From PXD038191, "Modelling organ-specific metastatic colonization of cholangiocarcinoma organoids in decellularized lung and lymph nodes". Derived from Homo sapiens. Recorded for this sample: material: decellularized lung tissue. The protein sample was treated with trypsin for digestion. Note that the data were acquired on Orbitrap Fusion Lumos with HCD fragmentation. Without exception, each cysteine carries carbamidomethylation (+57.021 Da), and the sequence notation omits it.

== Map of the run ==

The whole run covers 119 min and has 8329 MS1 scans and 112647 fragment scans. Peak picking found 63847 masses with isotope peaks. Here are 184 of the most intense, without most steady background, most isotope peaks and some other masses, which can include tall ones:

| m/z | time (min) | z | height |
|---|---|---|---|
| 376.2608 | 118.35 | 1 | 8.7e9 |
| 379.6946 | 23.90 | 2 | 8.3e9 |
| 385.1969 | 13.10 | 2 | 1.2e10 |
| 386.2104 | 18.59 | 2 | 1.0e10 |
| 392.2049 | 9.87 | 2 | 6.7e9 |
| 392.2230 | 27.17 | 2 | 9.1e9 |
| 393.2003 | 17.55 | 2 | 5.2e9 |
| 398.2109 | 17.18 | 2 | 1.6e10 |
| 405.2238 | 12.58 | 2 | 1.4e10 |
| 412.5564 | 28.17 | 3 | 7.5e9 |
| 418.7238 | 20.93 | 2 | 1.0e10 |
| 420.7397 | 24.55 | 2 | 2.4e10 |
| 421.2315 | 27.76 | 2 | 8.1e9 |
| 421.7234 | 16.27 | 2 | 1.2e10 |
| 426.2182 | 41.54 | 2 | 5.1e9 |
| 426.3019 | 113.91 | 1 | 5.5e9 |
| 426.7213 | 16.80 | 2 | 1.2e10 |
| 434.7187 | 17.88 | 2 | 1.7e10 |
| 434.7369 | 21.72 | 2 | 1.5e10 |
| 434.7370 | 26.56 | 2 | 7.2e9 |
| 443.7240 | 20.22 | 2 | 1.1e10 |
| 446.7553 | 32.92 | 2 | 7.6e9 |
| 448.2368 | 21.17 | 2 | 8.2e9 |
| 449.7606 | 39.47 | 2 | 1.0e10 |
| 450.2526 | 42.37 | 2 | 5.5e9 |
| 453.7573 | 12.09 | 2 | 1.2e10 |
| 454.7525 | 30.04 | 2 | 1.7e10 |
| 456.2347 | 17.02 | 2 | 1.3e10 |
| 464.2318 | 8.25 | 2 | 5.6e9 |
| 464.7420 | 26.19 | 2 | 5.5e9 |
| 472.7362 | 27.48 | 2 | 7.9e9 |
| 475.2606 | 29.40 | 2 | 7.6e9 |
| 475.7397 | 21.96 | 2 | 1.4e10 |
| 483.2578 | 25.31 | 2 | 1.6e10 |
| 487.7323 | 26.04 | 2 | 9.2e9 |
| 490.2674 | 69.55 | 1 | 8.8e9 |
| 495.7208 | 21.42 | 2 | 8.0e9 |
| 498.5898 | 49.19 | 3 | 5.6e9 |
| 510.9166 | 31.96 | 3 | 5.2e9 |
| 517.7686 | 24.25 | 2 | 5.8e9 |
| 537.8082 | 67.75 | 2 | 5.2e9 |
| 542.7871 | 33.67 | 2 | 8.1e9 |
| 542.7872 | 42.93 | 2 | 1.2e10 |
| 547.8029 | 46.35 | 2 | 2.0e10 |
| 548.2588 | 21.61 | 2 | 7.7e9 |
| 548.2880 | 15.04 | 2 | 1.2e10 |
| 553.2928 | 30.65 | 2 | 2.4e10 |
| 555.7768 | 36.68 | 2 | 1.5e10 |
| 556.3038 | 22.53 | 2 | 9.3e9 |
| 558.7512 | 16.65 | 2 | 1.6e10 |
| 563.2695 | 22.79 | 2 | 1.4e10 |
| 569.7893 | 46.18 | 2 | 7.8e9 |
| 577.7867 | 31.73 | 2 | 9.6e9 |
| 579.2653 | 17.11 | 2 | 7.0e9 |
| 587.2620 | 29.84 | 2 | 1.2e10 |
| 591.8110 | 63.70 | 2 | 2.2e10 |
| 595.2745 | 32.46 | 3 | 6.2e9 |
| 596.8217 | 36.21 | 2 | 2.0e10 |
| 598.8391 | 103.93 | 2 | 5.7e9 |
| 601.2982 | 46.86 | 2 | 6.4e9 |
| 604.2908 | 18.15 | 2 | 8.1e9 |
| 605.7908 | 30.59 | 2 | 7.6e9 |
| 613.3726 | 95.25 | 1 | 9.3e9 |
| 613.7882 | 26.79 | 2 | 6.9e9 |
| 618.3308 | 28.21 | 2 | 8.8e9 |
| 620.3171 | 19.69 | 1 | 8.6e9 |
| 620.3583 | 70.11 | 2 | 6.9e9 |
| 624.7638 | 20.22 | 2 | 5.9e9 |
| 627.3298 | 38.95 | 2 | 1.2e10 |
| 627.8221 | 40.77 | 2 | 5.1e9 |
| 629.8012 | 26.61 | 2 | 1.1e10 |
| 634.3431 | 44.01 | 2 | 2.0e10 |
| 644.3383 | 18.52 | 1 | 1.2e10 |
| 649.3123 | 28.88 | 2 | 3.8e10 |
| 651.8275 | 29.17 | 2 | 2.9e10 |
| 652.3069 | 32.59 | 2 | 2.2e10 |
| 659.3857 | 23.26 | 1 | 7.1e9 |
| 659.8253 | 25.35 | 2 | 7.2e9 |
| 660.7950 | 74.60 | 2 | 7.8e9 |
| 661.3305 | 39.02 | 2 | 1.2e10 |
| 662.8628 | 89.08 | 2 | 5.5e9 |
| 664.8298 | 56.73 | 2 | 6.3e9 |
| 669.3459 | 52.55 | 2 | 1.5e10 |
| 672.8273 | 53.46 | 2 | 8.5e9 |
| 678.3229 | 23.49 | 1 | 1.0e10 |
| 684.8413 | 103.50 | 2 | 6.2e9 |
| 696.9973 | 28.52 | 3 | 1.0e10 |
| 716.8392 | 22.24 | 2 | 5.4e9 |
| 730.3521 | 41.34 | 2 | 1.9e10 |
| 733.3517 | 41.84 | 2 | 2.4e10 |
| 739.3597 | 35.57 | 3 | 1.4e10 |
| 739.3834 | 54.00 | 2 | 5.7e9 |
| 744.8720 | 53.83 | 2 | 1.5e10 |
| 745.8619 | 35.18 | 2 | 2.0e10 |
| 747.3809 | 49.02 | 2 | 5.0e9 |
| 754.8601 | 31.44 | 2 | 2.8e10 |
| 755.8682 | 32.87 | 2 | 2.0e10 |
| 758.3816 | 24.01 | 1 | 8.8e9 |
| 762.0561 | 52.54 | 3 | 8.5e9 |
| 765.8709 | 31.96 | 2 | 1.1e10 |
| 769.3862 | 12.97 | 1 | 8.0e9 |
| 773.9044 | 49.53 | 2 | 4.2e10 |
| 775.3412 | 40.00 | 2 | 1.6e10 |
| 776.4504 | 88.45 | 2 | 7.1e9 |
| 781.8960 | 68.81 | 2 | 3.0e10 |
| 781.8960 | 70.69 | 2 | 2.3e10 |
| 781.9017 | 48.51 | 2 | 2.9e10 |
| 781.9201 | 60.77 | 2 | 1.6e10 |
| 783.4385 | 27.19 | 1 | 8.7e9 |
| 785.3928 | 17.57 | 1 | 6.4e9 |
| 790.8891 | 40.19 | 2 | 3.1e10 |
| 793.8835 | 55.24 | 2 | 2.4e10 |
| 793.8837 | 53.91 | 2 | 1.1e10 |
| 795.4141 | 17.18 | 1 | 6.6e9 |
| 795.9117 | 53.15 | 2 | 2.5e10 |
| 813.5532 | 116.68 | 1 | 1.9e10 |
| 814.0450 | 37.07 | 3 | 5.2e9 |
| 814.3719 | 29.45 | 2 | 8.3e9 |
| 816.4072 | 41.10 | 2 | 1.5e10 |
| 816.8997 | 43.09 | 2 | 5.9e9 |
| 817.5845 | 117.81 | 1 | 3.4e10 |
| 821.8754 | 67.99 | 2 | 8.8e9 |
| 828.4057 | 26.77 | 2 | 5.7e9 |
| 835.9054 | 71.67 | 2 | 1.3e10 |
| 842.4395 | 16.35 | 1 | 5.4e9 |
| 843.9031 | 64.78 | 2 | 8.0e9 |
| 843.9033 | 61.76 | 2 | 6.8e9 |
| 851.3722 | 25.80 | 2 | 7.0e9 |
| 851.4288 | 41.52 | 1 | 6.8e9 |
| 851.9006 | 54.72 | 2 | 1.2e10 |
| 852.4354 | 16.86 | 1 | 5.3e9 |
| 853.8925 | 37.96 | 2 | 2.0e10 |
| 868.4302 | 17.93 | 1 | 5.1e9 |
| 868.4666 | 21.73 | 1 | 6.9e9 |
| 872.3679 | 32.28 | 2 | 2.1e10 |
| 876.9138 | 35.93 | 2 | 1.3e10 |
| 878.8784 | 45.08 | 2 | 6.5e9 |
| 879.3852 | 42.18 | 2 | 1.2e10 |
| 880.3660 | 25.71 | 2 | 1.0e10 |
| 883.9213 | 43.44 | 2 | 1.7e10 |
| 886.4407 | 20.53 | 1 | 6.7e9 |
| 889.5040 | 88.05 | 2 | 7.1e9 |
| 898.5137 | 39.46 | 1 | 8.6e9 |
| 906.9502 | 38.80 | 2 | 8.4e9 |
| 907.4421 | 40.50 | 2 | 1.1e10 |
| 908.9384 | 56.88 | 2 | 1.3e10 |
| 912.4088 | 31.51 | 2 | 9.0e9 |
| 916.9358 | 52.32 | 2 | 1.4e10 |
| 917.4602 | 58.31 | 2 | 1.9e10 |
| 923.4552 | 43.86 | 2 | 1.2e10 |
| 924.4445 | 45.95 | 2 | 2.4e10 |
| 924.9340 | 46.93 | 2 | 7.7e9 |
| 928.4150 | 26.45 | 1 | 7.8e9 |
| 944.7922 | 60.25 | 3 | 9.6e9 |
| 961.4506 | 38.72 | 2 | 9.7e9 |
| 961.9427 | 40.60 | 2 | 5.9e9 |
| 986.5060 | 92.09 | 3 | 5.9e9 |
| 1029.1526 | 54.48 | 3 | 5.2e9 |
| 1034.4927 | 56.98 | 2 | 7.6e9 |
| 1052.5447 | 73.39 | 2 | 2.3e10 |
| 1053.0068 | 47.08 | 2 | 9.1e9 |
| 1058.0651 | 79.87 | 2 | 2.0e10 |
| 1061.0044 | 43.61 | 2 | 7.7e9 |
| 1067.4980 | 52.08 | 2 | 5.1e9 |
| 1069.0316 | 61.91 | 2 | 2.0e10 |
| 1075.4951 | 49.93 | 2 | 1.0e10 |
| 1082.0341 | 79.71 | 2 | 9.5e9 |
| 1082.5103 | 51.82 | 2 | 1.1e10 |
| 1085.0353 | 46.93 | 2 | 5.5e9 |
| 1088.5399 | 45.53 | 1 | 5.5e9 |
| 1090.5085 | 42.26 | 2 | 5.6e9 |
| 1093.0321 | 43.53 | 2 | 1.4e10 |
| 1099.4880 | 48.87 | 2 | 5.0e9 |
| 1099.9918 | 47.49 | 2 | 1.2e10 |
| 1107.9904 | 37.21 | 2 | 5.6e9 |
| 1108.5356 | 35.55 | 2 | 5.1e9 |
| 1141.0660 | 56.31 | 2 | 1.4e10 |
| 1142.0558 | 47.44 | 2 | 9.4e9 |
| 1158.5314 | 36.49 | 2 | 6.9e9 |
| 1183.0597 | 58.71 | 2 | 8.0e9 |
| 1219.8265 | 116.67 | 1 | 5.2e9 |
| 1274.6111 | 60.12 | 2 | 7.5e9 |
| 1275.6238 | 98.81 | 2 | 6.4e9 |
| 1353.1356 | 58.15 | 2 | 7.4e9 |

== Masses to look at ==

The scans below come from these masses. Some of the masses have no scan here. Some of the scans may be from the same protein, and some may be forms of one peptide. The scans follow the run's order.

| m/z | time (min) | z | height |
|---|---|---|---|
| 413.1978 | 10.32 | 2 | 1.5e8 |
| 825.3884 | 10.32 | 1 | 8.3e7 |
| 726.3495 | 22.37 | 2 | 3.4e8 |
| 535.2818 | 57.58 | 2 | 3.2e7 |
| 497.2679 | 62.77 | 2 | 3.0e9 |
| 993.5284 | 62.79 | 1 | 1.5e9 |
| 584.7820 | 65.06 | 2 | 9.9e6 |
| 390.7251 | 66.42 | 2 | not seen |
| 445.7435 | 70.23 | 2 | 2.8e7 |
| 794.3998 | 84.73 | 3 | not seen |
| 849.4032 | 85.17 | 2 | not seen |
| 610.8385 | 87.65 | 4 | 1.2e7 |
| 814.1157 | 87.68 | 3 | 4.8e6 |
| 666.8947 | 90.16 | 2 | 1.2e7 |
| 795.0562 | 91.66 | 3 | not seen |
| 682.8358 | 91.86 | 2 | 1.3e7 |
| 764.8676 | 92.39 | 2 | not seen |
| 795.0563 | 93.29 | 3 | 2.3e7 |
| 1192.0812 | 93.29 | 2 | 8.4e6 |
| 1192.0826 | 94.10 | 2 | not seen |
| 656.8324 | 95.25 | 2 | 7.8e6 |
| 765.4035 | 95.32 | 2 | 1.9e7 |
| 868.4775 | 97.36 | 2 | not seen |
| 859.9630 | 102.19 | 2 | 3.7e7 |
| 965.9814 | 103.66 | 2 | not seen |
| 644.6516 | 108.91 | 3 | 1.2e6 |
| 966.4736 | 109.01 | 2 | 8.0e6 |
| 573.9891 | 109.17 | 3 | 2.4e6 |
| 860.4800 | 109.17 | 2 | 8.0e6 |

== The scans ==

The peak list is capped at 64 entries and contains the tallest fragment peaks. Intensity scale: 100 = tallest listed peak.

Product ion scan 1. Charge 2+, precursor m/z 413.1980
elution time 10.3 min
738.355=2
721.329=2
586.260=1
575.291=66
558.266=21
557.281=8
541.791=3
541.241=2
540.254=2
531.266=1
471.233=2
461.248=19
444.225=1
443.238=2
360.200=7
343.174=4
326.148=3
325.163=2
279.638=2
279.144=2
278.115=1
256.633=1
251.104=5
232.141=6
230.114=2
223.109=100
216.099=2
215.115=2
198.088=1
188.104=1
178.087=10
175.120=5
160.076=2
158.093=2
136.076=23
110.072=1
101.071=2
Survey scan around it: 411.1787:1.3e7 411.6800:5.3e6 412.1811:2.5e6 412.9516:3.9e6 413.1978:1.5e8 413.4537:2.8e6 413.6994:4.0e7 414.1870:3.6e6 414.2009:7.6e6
Explained peaks:
175.120 → y1
232.141 → y2
360.200 → y3
461.248 → y4
575.291 → y5
738.355 → y6
251.104 → b2
158.093 → y1-NH3
215.115 → y2-NH3
343.174 → y3-NH3
443.238 → y4-H2O
444.225 → y4-NH3
557.281 → y5-H2O
558.266 → y5-NH3
279.144 → y5-H2O++
279.638 → y5-NH3++
721.329 → y6-NH3
223.109 → a2
188.104 → int. NT-CO
198.088 → int. NT-H2O
216.099 → int. NT
230.114 → int. TQ
278.115 → int. YN
101.071 → imm(Q)
136.076 → imm(Y)
Matches: {"SYNTQGR": "99%"}

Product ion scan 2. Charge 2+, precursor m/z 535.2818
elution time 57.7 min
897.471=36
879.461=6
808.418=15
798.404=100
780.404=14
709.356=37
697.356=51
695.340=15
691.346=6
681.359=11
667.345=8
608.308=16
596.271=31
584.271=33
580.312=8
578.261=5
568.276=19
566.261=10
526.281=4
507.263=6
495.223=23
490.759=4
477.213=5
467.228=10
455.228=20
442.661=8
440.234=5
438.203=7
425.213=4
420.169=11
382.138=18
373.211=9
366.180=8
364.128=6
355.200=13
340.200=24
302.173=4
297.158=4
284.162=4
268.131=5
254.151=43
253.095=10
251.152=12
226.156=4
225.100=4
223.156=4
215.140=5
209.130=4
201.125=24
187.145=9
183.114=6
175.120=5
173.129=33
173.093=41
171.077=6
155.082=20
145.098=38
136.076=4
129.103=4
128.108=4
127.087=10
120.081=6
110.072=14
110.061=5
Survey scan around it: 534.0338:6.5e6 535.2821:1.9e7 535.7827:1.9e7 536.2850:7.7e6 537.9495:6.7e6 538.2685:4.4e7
Explained peaks:
340.200 → y3
455.228 → y4
584.271 → y5
697.356 → y6
798.404 → y7
897.471 → y8
173.093 → b2
373.211 → b4
490.759 → b9++
566.261 → y5-H2O
879.461 → y8-H2O
440.234 → y8-H2O++
155.082 → b2-H2O
254.151 → b3-H2O
355.200 → b4-H2O
425.213 → b8-H2O++
145.098 → a2
526.281 → precursor-H2O++
173.129 → int. TV-CO
183.114 → int. TV-H2O
187.145 → int. TL-CO
201.125 → int. TV
215.140 → int. TL
223.156 → int. HL-CO
225.100 → int. DH-CO
251.152 → int. HL
253.095 → int. DH
284.162 → int. TVT-H2O
302.173 → int. TVT
364.128 → int. EDH-H2O
366.180 → int. DHL
382.138 → int. EDH
495.223 → int. LEDH
110.072 → imm(H)
Matches: {"ATVTLEDHLA": "99%"}

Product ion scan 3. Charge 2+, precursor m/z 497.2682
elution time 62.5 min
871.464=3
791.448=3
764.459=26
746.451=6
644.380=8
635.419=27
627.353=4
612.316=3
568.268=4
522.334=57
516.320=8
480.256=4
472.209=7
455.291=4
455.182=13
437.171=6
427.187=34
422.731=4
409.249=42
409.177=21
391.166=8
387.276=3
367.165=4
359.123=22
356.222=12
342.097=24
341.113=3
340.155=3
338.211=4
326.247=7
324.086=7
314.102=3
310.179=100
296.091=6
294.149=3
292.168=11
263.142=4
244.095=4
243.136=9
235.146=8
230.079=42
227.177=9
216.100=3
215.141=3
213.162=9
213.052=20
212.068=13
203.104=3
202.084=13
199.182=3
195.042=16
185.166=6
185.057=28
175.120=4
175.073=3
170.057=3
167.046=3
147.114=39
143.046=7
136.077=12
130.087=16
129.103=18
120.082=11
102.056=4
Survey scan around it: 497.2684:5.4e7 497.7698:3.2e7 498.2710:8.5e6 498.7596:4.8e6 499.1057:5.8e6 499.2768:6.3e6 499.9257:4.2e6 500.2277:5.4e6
Explained peaks:
147.114 → y1
310.179 → y2
409.249 → y3
522.334 → y4
635.419 → y5
764.459 → y6
230.079 → b2
359.123 → b3
472.209 → b4
129.103 → y1-H2O
130.087 → y1-NH3
292.168 → y2-H2O
746.451 → y6-H2O
212.068 → b2-H2O
213.052 → b2-NH3
341.113 → b3-H2O
342.097 → b3-NH3
455.182 → b4-NH3
568.268 → b5-NH3
202.084 → a2
185.166 → int. LV-CO
199.182 → int. LL-CO
213.162 → int. LV
215.141 → int. EL-CO
216.100 → int. NE-CO
227.177 → int. LL
235.146 → int. VY-CO
243.136 → int. EL
244.095 → int. NE
263.142 → int. VY
326.247 → int. LLV
338.211 → int. ELL-H2O
356.222 → int. ELL
455.291 → int. ELLV
102.056 → imm(E)
136.077 → imm(Y)
Matches: {"DNELLVYK": "99%"}

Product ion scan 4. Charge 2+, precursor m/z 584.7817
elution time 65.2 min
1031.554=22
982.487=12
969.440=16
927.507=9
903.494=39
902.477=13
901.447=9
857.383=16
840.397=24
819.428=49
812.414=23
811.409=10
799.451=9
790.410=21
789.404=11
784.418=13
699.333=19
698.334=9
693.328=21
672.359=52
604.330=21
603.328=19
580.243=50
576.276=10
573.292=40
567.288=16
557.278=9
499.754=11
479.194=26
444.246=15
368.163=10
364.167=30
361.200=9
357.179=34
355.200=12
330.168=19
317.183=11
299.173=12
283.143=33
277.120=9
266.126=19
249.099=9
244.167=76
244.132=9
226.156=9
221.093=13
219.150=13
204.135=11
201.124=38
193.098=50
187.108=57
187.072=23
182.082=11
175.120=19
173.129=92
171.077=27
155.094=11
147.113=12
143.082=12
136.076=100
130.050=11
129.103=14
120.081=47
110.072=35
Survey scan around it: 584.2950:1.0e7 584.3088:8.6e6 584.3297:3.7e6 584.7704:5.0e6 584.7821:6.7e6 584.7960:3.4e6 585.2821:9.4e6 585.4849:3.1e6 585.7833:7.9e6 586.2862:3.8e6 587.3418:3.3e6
Explained peaks:
147.113 → y1
244.167 → y2
444.246 → y4
573.292 → y5
672.359 → y6
819.428 → y7
982.487 → y8
187.072 → b2
129.103 → y1-H2O
226.156 → y2-H2O
355.200 → y3-H2O
479.194 → b4-H2O
368.163 → int. GYF
120.081 → imm(F)
136.076 → imm(Y)
Matches: {"Q(deam)GYFVEAQ(deam)PK": "99%"}

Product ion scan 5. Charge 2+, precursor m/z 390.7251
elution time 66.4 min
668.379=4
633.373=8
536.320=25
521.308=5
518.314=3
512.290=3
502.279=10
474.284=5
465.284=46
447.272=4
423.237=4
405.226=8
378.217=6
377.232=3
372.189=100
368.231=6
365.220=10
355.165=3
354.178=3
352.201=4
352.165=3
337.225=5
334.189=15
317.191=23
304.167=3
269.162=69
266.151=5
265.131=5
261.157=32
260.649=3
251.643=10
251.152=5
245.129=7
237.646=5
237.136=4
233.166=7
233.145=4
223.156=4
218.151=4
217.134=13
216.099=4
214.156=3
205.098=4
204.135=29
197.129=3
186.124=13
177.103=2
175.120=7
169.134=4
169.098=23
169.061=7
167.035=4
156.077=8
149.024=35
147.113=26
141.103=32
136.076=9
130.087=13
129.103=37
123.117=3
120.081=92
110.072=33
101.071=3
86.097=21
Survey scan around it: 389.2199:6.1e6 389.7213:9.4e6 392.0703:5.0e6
Explained peaks:
269.162 → y2
368.231 → y3
465.284 → y4
233.145 → y4++
536.320 → y5
633.373 → y6
317.191 → y6++
245.129 → b2
512.290 → b5
251.152 → y2-H2O
447.272 → y4-H2O
217.134 → a2
266.151 → int. PAP
334.189 → int. PVH
365.220 → int. PAPV
405.226 → int. APVH
502.279 → int. PAPVH
86.097 → imm(L/I)
110.072 → imm(H)
120.081 → imm(F)
Matches: {"FPAPVHI": "98%"}

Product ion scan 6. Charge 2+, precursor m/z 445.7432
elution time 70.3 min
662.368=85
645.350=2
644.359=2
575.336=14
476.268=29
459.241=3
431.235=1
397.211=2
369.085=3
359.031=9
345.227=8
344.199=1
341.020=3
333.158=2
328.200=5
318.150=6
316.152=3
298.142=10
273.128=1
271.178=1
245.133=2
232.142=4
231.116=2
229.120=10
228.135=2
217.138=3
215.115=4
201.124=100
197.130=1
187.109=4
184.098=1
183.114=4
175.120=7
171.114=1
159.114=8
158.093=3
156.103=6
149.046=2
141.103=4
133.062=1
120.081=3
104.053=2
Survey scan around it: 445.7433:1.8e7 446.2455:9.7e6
Explained peaks:
175.120 → y1
232.142 → y2
345.227 → y3
476.268 → y4
575.336 → y5
662.368 → y6
229.120 → b2
316.152 → b3
158.093 → y1-NH3
215.115 → y2-NH3
328.200 → y3-NH3
459.241 → y4-NH3
644.359 → y6-H2O
298.142 → b3-H2O
397.211 → b4-H2O
201.124 → a2
159.114 → int. SV-CO
171.114 → int. LG
187.109 → int. SV
217.138 → int. ML-CO
231.116 → int. VM
245.133 → int. ML
318.150 → int. SVM
431.235 → int. ISVM
104.053 → imm(M)
Matches: {"N(deam)ISVMLGR": "98%"}

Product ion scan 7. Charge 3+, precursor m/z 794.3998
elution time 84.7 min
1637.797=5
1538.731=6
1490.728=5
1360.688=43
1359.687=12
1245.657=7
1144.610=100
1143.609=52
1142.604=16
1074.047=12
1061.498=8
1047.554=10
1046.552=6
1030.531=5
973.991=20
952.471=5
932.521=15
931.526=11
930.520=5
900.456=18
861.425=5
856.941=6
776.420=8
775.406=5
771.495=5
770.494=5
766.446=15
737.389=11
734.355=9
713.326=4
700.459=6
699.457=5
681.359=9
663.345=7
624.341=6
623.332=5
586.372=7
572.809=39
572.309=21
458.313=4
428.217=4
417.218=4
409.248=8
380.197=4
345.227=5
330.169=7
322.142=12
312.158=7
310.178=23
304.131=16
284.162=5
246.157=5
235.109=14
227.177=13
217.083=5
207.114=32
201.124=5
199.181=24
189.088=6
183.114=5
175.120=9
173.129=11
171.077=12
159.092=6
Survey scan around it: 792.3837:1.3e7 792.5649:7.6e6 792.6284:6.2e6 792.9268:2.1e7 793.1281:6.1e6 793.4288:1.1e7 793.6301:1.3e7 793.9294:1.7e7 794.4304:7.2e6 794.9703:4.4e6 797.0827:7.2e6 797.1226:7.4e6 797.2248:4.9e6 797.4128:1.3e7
Explained peaks:
310.178 → y2
409.248 → y3
775.406 → y13++
856.941 → y14++
900.456 → y15++
973.991 → y16++
1030.531 → y17++
1074.047 → y18++
235.109 → b2
322.142 → b3
304.131 → b3-H2O
417.218 → b4-H2O
207.114 → a2
Matches: {"AYSLFSYNTQGRDNELLVYK": "90%"}

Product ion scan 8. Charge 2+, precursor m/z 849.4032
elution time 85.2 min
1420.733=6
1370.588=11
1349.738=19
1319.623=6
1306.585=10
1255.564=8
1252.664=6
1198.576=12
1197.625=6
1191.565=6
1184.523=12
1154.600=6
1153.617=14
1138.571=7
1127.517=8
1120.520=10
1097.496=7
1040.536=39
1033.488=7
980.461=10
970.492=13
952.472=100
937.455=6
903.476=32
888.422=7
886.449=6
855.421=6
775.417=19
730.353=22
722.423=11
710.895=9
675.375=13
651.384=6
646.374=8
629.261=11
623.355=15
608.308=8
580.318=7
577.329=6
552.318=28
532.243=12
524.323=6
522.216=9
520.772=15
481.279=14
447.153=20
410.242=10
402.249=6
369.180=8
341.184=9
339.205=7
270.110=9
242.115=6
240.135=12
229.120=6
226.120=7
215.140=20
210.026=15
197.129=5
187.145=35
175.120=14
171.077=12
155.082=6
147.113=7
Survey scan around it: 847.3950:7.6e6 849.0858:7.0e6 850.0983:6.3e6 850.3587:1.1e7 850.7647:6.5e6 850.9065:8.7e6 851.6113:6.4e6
Explained peaks:
147.113 → y1
577.329 → y5
937.455 → y8
1097.496 → y9
1184.523 → y10
1255.564 → y11
1370.588 → y12
215.140 → b2
1033.488 → y9-CH4SO
1120.520 → y10-CH4SO
1191.565 → y11-CH4SO
1306.585 → y12-CH4SO
197.129 → b2-H2O
187.145 → a2
Matches: {"TLLN(deam)ASCDNMLM(ox)GIK": "45%", "TLLN(deam)ASCDNM(ox)LMGIK": "45%"}

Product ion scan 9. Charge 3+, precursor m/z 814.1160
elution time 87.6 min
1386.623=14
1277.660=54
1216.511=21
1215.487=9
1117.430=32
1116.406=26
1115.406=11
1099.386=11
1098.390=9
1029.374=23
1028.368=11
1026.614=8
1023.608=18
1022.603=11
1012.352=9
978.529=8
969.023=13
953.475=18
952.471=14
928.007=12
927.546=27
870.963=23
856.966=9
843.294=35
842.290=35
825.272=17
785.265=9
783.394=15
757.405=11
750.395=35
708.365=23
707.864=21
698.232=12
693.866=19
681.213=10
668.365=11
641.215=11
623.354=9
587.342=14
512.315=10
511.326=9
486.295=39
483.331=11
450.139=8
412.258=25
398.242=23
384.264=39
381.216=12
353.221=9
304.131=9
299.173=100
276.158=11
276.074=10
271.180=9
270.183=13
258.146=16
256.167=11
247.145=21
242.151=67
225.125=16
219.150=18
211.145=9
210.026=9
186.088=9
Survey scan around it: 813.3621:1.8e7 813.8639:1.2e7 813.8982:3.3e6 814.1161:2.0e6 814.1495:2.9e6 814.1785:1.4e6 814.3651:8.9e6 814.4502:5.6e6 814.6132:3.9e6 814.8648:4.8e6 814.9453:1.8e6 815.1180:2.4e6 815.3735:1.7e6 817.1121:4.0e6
Explained peaks:
276.158 → y2
486.295 → y4
587.342 → y5
247.145 → b2
1277.660 → b11
707.864 → b12++
757.405 → b13++
870.963 → b15++
258.146 → y2-H2O
969.023 → b17-H2O++
219.150 → a2
708.365 → b12++ 13C
Matches: {"VFVFPRESVTDHVNLITPLEK": "90%"}

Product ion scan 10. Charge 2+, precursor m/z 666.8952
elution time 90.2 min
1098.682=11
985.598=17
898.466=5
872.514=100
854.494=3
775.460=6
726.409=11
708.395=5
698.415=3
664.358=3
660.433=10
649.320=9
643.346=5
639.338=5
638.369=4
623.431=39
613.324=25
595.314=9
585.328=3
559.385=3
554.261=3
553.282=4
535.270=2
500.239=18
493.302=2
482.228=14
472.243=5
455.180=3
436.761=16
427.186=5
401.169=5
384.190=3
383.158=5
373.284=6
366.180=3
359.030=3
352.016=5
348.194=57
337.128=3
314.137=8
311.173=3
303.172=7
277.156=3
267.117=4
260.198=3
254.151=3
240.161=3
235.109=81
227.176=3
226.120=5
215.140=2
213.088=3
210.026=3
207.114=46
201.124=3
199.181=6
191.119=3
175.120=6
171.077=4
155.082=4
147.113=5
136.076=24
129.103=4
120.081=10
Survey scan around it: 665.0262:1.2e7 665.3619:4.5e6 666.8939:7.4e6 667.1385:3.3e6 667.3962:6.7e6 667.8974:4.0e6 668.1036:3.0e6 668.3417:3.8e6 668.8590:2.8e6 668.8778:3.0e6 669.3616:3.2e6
Explained peaks:
147.113 → y1
260.198 → y2
373.284 → y3
559.385 → y5
660.433 → y6
775.460 → y7
872.514 → y8
436.761 → y8++
985.598 → y9
493.302 → y9++
1098.682 → y10
235.109 → b2
348.194 → b3
129.103 → y1-H2O
207.114 → a2
199.181 → int. LL-CO
213.088 → int. PN(deam)
227.176 → int. LL
277.156 → int. YL
314.137 → int. PN(deam)T
401.169 → int. PN(deam)TS
500.239 → int. PN(deam)TSV
613.324 → int. PN(deam)TSVI
136.076 → imm(Y)
Matches: {"AYLLPN(deam)TSVIIK": "99%"}

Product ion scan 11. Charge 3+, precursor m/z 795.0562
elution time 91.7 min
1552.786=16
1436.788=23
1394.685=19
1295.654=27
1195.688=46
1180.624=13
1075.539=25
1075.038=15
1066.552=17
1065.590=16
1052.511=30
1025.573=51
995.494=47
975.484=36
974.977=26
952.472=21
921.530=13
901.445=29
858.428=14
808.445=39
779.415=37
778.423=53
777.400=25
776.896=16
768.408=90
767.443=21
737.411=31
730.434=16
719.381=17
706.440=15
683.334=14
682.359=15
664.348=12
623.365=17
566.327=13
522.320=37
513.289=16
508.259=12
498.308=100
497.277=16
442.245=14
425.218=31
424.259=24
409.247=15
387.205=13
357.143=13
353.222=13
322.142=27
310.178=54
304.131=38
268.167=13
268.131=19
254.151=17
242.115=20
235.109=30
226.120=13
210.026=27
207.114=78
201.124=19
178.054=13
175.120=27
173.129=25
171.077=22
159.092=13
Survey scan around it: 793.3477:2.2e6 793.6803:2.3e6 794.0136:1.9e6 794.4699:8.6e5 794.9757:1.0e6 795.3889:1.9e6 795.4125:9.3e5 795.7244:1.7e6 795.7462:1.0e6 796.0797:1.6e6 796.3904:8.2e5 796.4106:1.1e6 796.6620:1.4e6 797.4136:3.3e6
Explained peaks:
310.178 → y2
409.247 → y3
901.445 → y15++
974.977 → y16++
1075.038 → y18++
235.109 → b2
322.142 → b3
304.131 → b3-H2O
207.114 → a2
975.484 → y16++ 13C
1075.539 → y18++ 13C
Matches: {"AYSLFSYN(deam)TQGRDN(deam)ELLVYK": "35%", "AYSLFSYNTQ(deam)GRDN(deam)ELLVYK": "25%", "AYSLFSYN(deam)TQ(deam)GRDNELLVYK": "10%"}

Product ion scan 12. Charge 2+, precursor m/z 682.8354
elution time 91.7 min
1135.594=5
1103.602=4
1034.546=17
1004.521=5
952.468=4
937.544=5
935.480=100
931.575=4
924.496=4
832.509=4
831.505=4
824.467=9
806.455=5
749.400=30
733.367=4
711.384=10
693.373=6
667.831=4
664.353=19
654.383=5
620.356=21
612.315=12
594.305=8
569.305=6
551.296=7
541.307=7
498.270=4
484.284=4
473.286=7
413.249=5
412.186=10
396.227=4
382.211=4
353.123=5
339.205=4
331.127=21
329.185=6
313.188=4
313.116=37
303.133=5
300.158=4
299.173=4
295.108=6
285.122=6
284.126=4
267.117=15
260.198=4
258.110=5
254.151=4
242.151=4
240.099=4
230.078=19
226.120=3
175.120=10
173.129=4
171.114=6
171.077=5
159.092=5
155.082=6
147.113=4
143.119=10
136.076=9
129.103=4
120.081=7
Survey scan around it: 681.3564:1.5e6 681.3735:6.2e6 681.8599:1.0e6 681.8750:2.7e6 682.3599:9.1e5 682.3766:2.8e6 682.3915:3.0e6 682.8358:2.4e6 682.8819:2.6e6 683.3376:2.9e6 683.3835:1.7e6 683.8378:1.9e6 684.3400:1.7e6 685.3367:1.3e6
Explained peaks:
175.120 → y1
473.286 → y4
620.356 → y5
749.400 → y6
935.480 → y7
1034.546 → y8
1135.594 → y9
230.078 → b2
331.127 → b3
313.116 → b3-H2O
412.186 → b4-H2O
303.133 → a3
299.173 → int. ANI
120.081 → imm(F)
159.092 → imm(W)
Matches: {"N(deam)NTVWEFANIR": "65%", "NN(deam)TVWEFANIR": "35%"}

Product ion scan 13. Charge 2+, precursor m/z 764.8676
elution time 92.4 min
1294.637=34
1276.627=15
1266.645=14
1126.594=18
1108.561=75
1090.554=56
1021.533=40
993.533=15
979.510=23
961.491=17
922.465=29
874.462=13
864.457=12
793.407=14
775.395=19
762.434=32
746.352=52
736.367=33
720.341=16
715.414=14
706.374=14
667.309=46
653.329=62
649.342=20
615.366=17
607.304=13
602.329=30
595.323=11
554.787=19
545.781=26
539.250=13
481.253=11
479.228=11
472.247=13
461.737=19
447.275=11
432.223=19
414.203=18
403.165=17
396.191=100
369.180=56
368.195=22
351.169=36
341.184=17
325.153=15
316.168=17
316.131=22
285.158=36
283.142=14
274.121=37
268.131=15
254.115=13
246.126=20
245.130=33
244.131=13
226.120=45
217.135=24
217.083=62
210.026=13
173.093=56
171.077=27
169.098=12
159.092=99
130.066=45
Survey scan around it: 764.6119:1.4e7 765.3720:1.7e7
Explained peaks:
245.130 → b2
316.168 → b3
762.434 → b7
922.465 → b8
461.737 → b8++
1021.533 → b9
1108.561 → b10
554.787 → b10++
1294.637 → b11
217.083 → y2-H2O
403.165 → y3-H2O
1090.554 → b10-H2O
545.781 → b10-H2O++
1276.627 → b11-H2O
217.135 → a2
993.533 → a9
1266.645 → a11
447.275 → int. PVHI
607.304 → int. PVHIC
615.366 → int. PAPVHI
706.374 → int. PVHICV
159.092 → imm(W)
Matches: {"FPAPVHICVSWES": "99%"}

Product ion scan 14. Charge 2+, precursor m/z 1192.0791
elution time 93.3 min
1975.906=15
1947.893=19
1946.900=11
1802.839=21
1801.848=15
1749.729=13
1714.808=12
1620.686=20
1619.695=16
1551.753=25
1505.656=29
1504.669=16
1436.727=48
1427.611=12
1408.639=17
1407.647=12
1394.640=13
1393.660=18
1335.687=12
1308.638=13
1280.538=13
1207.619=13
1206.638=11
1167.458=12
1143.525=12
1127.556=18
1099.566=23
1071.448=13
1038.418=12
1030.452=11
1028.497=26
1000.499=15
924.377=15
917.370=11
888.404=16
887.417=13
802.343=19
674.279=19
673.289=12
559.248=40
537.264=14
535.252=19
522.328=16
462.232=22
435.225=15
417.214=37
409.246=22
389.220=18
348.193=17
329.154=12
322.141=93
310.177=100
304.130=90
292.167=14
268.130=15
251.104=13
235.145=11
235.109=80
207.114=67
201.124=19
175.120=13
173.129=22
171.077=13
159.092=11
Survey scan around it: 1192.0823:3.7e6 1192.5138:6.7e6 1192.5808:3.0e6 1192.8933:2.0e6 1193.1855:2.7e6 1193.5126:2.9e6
Relative to scan 7, the neutral mass is about 1.97 Da heavier. Recurring here: scan 7's b2, b3, y2 and y3.
Explained peaks:
310.177 → y2
409.246 → y3
522.328 → y4
1207.619 → y10
1335.687 → y11
1436.727 → y12
1551.753 → y13
1714.808 → y14
1801.848 → y15
235.109 → b2
322.141 → b3
435.225 → b4
1504.669 → b13
1619.695 → b14
292.167 → y2-H2O
304.130 → b3-H2O
417.214 → b4-H2O
1030.452 → b9-H2O
1028.497 → b18-H2O++
207.114 → a2
173.129 → int. SL-CO
201.124 → int. SL
251.104 → int. YS
329.154 → int. GRD
348.193 → int. SLF
1620.686 → b14 13C
1802.839 → y15 13C
Matches: {"AYSLFSYN(deam)TQGRDN(deam)ELLVYK": "75%", "AYSLFSYN(deam)TQ(deam)GRDNELLVYK": "20%"}

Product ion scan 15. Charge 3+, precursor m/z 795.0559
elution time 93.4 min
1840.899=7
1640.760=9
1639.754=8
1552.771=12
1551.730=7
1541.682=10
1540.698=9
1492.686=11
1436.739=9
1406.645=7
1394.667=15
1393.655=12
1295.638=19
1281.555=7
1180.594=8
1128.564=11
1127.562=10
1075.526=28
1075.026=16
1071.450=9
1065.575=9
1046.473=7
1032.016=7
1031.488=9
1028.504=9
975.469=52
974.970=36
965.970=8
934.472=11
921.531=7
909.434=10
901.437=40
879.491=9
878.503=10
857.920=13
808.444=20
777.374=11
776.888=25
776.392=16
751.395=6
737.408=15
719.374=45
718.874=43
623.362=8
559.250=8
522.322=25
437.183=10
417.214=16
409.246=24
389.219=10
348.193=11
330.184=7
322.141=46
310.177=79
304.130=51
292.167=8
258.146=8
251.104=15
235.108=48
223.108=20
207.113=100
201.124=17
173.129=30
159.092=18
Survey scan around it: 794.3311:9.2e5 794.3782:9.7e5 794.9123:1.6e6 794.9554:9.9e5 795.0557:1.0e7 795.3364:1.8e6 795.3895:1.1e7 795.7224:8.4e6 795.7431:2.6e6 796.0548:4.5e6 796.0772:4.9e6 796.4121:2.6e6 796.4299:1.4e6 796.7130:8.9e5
Against scan 7, this peptide measures about 1.97 Da heavier. Shared peaks include that scan's b2, b3, y2 and y3. Shifted by that mass, divided by the ion's charge: that scan's y13++ to 776.392, y14++ to 857.920, y15++ to 901.437, y16++ to 974.970, y18++ to 1075.026.
Explained peaks:
310.177 → y2
409.246 → y3
879.491 → y7
1436.739 → y12
718.874 → y12++
776.392 → y13++
857.920 → y14++
901.437 → y15++
974.970 → y16++
1075.026 → y18++
235.108 → b2
322.141 → b3
292.167 → y2-H2O
965.970 → y16-H2O++
304.130 → b3-H2O
417.214 → b4-H2O
207.113 → a2
173.129 → int. SL-CO
201.124 → int. SL
223.108 → int. YS-CO
251.104 → int. YS
330.184 → int. SLF-H2O
348.193 → int. SLF
719.374 → y12++ 13C
776.888 → y13++ 13C
975.469 → y16++ 13C
1075.526 → y18++ 13C
Matches: {"AYSLFSYN(deam)TQGRDN(deam)ELLVYK": "65%", "AYSLFSYN(deam)TQ(deam)GRDNELLVYK": "35%"}

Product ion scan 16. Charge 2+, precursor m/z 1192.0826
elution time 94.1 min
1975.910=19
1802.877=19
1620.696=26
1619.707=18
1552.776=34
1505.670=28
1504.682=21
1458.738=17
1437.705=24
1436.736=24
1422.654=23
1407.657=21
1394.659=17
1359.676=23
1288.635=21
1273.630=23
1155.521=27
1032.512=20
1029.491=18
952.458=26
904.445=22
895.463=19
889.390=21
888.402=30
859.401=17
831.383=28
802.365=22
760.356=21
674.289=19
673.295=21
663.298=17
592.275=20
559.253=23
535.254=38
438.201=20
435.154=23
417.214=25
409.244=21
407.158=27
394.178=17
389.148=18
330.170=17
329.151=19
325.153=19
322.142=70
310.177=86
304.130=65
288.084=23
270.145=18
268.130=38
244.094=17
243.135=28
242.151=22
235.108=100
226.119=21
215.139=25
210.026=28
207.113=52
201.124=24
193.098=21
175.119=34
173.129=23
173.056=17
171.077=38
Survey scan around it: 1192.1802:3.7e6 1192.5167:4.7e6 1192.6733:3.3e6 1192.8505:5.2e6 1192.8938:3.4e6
Relative to scan 7, the neutral mass is about 1.97 Da heavier. The peaks in common include scan 7's b2, b3, y2 and y3.
Explained peaks:
310.177 → y2
409.244 → y3
1436.736 → y12
235.108 → b2
322.142 → b3
1504.682 → b13
1619.707 → b14
304.130 → b3-H2O
417.214 → b4-H2O
207.113 → a2
1620.696 → b14 13C
Matches: {"AYSLFSYN(deam)TQGRDN(deam)ELLVYK": "50%", "AYSLFSYN(deam)TQ(deam)GRDNELLVYK": "10%", "AYSLFSYNTQ(deam)GRDN(deam)ELLVYK": "5%"}

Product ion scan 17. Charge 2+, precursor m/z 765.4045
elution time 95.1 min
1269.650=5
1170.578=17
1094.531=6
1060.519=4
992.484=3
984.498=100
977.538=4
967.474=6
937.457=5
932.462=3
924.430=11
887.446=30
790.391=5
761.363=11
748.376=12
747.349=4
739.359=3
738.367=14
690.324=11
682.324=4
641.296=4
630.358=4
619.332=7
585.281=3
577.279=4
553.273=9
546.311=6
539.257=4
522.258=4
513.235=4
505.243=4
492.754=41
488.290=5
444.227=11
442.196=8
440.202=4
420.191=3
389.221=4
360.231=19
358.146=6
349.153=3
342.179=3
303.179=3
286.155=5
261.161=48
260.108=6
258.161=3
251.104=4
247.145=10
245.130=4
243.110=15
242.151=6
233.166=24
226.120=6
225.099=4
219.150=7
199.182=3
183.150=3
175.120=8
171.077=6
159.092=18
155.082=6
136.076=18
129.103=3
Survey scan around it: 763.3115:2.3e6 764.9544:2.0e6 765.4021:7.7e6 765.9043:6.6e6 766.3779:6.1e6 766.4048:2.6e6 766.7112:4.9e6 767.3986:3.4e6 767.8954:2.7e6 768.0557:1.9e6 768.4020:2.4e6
Explained peaks:
175.120 → y1
303.179 → y2
630.358 → y5
790.391 → y6
887.446 → y7
444.227 → y7++
984.498 → y8
492.754 → y8++
1170.578 → y9
1269.650 → y10
261.161 → b2
360.231 → b3
546.311 → b4
286.155 → y2-NH3
967.474 → y8-NH3
577.279 → y9-NH3++
233.166 → a2
260.108 → int. CV
682.324 → int. PPCVEV
159.092 → imm(W)
Matches: {"FLVWPPCVEVQR": "99%"}

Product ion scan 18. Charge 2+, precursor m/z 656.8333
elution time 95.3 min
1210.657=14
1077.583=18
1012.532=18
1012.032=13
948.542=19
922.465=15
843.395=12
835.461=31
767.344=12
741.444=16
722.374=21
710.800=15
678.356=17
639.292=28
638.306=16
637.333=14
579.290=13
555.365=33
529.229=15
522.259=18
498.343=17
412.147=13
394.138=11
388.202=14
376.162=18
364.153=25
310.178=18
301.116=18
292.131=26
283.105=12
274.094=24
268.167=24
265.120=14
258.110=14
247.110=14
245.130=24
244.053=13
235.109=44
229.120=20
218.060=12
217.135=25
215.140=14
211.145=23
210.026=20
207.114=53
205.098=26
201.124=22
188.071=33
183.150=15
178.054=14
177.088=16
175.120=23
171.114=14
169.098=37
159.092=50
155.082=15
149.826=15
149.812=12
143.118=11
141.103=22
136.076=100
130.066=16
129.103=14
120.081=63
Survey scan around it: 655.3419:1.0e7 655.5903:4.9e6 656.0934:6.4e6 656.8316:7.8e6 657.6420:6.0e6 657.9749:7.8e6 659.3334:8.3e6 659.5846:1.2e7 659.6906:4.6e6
Explained peaks:
205.098 → y1
292.131 → y2
245.130 → b2
922.465 → b8
217.135 → a2
120.081 → imm(F)
159.092 → imm(W)
Matches: {"FPAPVHICVSW": "35%"}

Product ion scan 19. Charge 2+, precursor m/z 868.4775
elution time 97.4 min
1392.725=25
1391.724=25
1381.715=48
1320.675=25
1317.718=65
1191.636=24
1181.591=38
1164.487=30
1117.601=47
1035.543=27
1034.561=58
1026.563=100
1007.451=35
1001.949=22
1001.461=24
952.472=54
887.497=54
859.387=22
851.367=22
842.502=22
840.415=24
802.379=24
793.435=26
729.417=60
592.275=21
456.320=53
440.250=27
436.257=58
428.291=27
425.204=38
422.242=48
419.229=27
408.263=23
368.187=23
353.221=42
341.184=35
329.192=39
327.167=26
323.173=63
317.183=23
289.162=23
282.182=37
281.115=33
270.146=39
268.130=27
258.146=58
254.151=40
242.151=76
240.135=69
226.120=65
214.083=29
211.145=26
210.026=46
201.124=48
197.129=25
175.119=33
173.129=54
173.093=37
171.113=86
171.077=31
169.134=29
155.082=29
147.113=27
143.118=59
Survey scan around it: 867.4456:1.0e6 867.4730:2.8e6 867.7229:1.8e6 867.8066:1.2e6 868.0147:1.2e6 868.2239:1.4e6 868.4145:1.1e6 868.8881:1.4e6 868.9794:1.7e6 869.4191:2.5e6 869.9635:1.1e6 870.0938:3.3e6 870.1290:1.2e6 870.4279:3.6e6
Explained peaks:
175.119 → y1
329.192 → y3
887.497 → y9
1034.561 → y10
1381.715 → y13
171.113 → b2
242.151 → b3
1181.591 → b12
1117.601 → y11-CH4SO
1317.718 → y13-CH4SO
143.118 → a2
Matches: {"VAAISLM(ox)FSTGSLIGPR": "99%"}

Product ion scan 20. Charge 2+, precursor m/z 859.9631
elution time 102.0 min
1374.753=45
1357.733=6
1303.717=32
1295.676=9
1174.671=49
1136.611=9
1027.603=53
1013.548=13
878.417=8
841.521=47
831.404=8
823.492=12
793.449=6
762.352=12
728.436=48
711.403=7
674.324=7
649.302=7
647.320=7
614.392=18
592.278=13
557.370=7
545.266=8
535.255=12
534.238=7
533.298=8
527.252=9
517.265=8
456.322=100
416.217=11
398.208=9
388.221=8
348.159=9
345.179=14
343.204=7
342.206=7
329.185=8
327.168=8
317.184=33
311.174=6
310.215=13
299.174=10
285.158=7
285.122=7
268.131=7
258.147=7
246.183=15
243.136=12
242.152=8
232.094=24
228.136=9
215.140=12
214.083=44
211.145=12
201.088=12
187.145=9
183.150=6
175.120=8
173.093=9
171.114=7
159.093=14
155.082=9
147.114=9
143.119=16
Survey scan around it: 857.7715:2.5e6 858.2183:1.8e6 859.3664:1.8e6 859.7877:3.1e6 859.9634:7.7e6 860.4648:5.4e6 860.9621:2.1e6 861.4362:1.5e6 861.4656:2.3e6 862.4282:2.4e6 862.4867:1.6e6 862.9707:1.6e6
Explained peaks:
147.114 → y1
246.183 → y2
456.322 → y4
557.370 → y5
614.392 → y6
728.436 → y7
841.521 → y8
1027.603 → y9
1174.671 → y10
1303.717 → y11
1374.753 → y12
232.094 → b3
345.179 → b4
416.217 → b5
545.266 → b6
878.417 → b8
711.403 → y7-NH3
1357.733 → y12-NH3
214.083 → b3-H2O
327.168 → b4-H2O
398.208 → b5-H2O
527.252 → b6-H2O
674.324 → b7-H2O
317.184 → a4
388.221 → a5
517.265 → a6
143.119 → int. GI-CO
171.114 → int. GI
173.093 → int. AE-CO
183.150 → int. PL-CO
201.088 → int. AE
211.145 → int. PL
228.136 → int. IN
242.152 → int. GIA
258.147 → int. SGI
285.158 → int. ING
310.215 → int. PLV
329.185 → int. SGIA
348.159 → int. AEF
534.238 → int. AEFW
159.093 → imm(W)
Matches: {"SSGIAEFWINGTPLVK": "99%"}

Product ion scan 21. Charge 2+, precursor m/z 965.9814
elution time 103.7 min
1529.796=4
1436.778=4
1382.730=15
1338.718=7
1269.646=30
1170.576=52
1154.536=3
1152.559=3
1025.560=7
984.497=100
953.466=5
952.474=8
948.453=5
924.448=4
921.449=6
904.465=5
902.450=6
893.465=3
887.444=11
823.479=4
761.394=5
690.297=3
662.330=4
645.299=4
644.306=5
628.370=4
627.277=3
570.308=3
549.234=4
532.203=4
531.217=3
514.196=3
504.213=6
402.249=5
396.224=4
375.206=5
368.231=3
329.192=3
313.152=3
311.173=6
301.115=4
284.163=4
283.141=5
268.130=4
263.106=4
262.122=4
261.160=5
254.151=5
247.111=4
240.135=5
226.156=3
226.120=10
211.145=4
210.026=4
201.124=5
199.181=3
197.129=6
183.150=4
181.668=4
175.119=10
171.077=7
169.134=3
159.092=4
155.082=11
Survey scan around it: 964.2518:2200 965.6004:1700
Relative to scan 17, the neutral mass is about 401.15 Da heavier. The peaks in common include scan 17's y1, y7, y8, y9 and y10.
Explained peaks:
175.119 → y1
402.249 → y3
887.444 → y7
984.497 → y8
1170.576 → y9
1269.646 → y10
1382.730 → y11
1529.796 → y12
549.234 → b5
1152.559 → y9-H2O
531.217 → b5-H2O
532.203 → b5-NH3
644.306 → b6-H2O
261.160 → int. FL
262.122 → int. NF
301.115 → int. N(deam)AN
375.206 → int. NFL
159.092 → imm(W)
Matches: {"TN(deam)ANFLVWPPCVEVQR": "80%", "TNAN(deam)FLVWPPCVEVQR": "15%"}

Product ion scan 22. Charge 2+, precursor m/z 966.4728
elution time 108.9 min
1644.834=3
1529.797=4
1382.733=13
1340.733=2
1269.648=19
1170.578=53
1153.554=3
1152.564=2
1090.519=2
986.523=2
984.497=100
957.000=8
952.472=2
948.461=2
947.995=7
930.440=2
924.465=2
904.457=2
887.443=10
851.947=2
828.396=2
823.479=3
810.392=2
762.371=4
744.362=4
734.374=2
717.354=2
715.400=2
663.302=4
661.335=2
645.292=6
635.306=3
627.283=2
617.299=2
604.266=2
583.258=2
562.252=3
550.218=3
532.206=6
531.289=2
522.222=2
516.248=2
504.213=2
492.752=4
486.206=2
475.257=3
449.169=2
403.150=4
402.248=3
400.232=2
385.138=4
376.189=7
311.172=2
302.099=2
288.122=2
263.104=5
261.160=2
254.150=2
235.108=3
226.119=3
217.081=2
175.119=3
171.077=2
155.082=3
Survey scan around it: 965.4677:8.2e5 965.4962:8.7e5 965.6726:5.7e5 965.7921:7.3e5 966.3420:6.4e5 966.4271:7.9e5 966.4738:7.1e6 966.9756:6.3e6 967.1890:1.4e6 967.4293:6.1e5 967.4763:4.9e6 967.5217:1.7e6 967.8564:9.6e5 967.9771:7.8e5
Against scan 17, the neutral mass is about 402.14 Da heavier. The peaks in common include that scan's y1, y7, y8, y8++, y9 and y10. Moved by the same mass: scan 17's b2 to 663.302 (b6 here), b3 to 762.371 (b7 here), b4 to 948.461 (b8 here).
Explained peaks:
175.119 → y1
402.248 → y3
531.289 → y4
887.443 → y7
984.497 → y8
492.752 → y8++
1170.578 → y9
1269.648 → y10
1382.733 → y11
1529.797 → y12
1644.834 → y13
217.081 → b2
288.122 → b3
403.150 → b4
550.218 → b5
663.302 → b6
762.371 → b7
948.461 → b8
1152.564 → y9-H2O
1153.554 → y9-NH3
385.138 → b4-H2O
532.206 → b5-H2O
645.292 → b6-H2O
744.362 → b7-H2O
930.440 → b8-H2O
522.222 → a5
635.306 → a6
734.374 → a7
235.108 → int. N(deam)F-CO
261.160 → int. FL
263.104 → int. N(deam)F
302.099 → int. N(deam)AN(deam)
376.189 → int. N(deam)FL
449.169 → int. N(deam)AN(deam)F
475.257 → int. N(deam)FLV
486.206 → int. PCVE
583.258 → int. PPCVE
Matches: {"TN(deam)AN(deam)FLVWPPCVEVQR": "98%"}

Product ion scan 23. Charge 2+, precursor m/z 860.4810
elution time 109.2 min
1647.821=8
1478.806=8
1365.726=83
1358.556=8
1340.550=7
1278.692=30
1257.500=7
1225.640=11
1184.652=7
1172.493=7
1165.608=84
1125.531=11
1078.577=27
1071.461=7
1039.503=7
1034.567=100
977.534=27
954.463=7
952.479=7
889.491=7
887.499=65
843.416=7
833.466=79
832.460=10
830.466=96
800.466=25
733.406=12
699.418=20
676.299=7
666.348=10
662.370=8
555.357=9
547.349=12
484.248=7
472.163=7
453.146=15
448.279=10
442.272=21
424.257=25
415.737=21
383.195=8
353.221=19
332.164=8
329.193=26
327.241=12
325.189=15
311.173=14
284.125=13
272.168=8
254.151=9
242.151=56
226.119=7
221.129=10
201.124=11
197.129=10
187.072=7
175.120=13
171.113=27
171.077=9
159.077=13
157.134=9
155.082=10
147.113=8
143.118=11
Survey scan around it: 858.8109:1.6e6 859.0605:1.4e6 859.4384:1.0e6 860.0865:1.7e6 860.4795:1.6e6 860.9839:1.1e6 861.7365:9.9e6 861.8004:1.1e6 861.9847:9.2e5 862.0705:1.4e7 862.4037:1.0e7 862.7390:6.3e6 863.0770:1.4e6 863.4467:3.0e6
Against scan 19, this peptide measures about 15.99 Da lighter. Recurring here: that scan's b2, b3, y1, y3, y9 and y10. Shifted by that mass: that scan's b12 to 1165.608, y13 to 1365.726.
Explained peaks:
175.120 → y1
272.168 → y2
329.193 → y3
699.418 → y7
800.466 → y8
887.499 → y9
1034.567 → y10
1365.726 → y13
1478.806 → y14
171.113 → b2
242.151 → b3
442.272 → b5
555.357 → b6
833.466 → b8
1078.577 → b11
1165.608 → b12
1278.692 → b13
424.257 → b5-H2O
143.118 → a2
155.082 → int. GP
159.077 → int. TG
201.124 → int. IS
332.164 → int. SLM
Matches: {"VAAISLMFSTGSLIGPR": "99%"}

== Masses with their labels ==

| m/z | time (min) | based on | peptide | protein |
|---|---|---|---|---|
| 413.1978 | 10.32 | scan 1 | SYNTQGR | APCS |
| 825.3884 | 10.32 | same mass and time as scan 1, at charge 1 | SYNTQGR | APCS |
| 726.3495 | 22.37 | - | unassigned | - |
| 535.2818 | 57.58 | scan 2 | ATVTLEDHLA | PDGFB |
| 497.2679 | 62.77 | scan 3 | DNELLVYK | APCS |
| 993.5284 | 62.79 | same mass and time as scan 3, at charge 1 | DNELLVYK | APCS |
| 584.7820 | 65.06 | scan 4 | Q(deam)GYFVEAQ(deam)PK | APCS |
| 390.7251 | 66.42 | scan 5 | FPAPVHI | APCS |
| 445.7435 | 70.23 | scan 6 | N(deam)ISVMLGR | OLFML1 |
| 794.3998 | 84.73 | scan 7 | AYSLFSYNTQGRDNELLVYK | APCS |
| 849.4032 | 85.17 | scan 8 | TLLN(deam)ASCDNMLM(ox)GIK (site uncertain) | OLFML1 |
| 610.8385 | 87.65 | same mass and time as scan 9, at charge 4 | VFVFPRESVTDHVNLITPLEK | APCS |
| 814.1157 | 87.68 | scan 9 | VFVFPRESVTDHVNLITPLEK | APCS |
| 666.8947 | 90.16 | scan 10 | AYLLPN(deam)TSVIIK | ADAMTSL3 |
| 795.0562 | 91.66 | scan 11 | AYSLFSYN(deam)TQGRDN(deam)ELLVYK (only a guess) | APCS, if the peptide is right |
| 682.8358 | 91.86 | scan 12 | N(deam)NTVWEFANIR (site uncertain) | OLFML1 |
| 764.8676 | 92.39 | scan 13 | FPAPVHICVSWES | APCS |
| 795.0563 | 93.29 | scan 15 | AYSLFSYN(deam)TQGRDN(deam)ELLVYK (site uncertain) | APCS |
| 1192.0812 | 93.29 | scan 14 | AYSLFSYN(deam)TQGRDN(deam)ELLVYK (site uncertain) | APCS |
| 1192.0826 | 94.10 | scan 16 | AYSLFSYN(deam)TQGRDN(deam)ELLVYK (uncertain) | APCS, if the peptide is right |
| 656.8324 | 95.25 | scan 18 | FPAPVHICVSW (only a guess) | APCS, if the peptide is right |
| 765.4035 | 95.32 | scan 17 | FLVWPPCVEVQR | PDGFB |
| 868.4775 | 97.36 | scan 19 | VAAISLM(ox)FSTGSLIGPR | LIPH |
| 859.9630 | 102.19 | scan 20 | SSGIAEFWINGTPLVK | APCS |
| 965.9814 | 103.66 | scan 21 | TN(deam)ANFLVWPPCVEVQR (site uncertain) | PDGFB |
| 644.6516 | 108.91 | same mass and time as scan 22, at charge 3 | TN(deam)AN(deam)FLVWPPCVEVQR | PDGFB |
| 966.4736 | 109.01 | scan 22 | TN(deam)AN(deam)FLVWPPCVEVQR | PDGFB |
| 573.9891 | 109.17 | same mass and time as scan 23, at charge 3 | VAAISLMFSTGSLIGPR | LIPH |
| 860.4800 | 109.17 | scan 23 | VAAISLMFSTGSLIGPR | LIPH |

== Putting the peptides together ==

- Scans 1, 3, 4, 5, 7, 9, 13, 14, 15 and 20: 8 peptides of Serum amyloid P-component (APCS, P02743). These scans cover residues 27-47, 65-84, 107-135 and 140-149 of its 223 residues. Scans 11, 16 and 18 may belong here too.
- Scans 2, 17, 21 and 22: 3 peptides of Platelet-derived growth factor subunit B (PDGFB, P01127). These scans cover residues 114-129 and 168-177 of its 241 residues.
- Scans 6, 8 and 12: 3 peptides of Olfactomedin-like protein 1 (OLFML1, Q6UWY5). These scans cover residues 66-73, 135-149 and 183-193 of its 402 residues.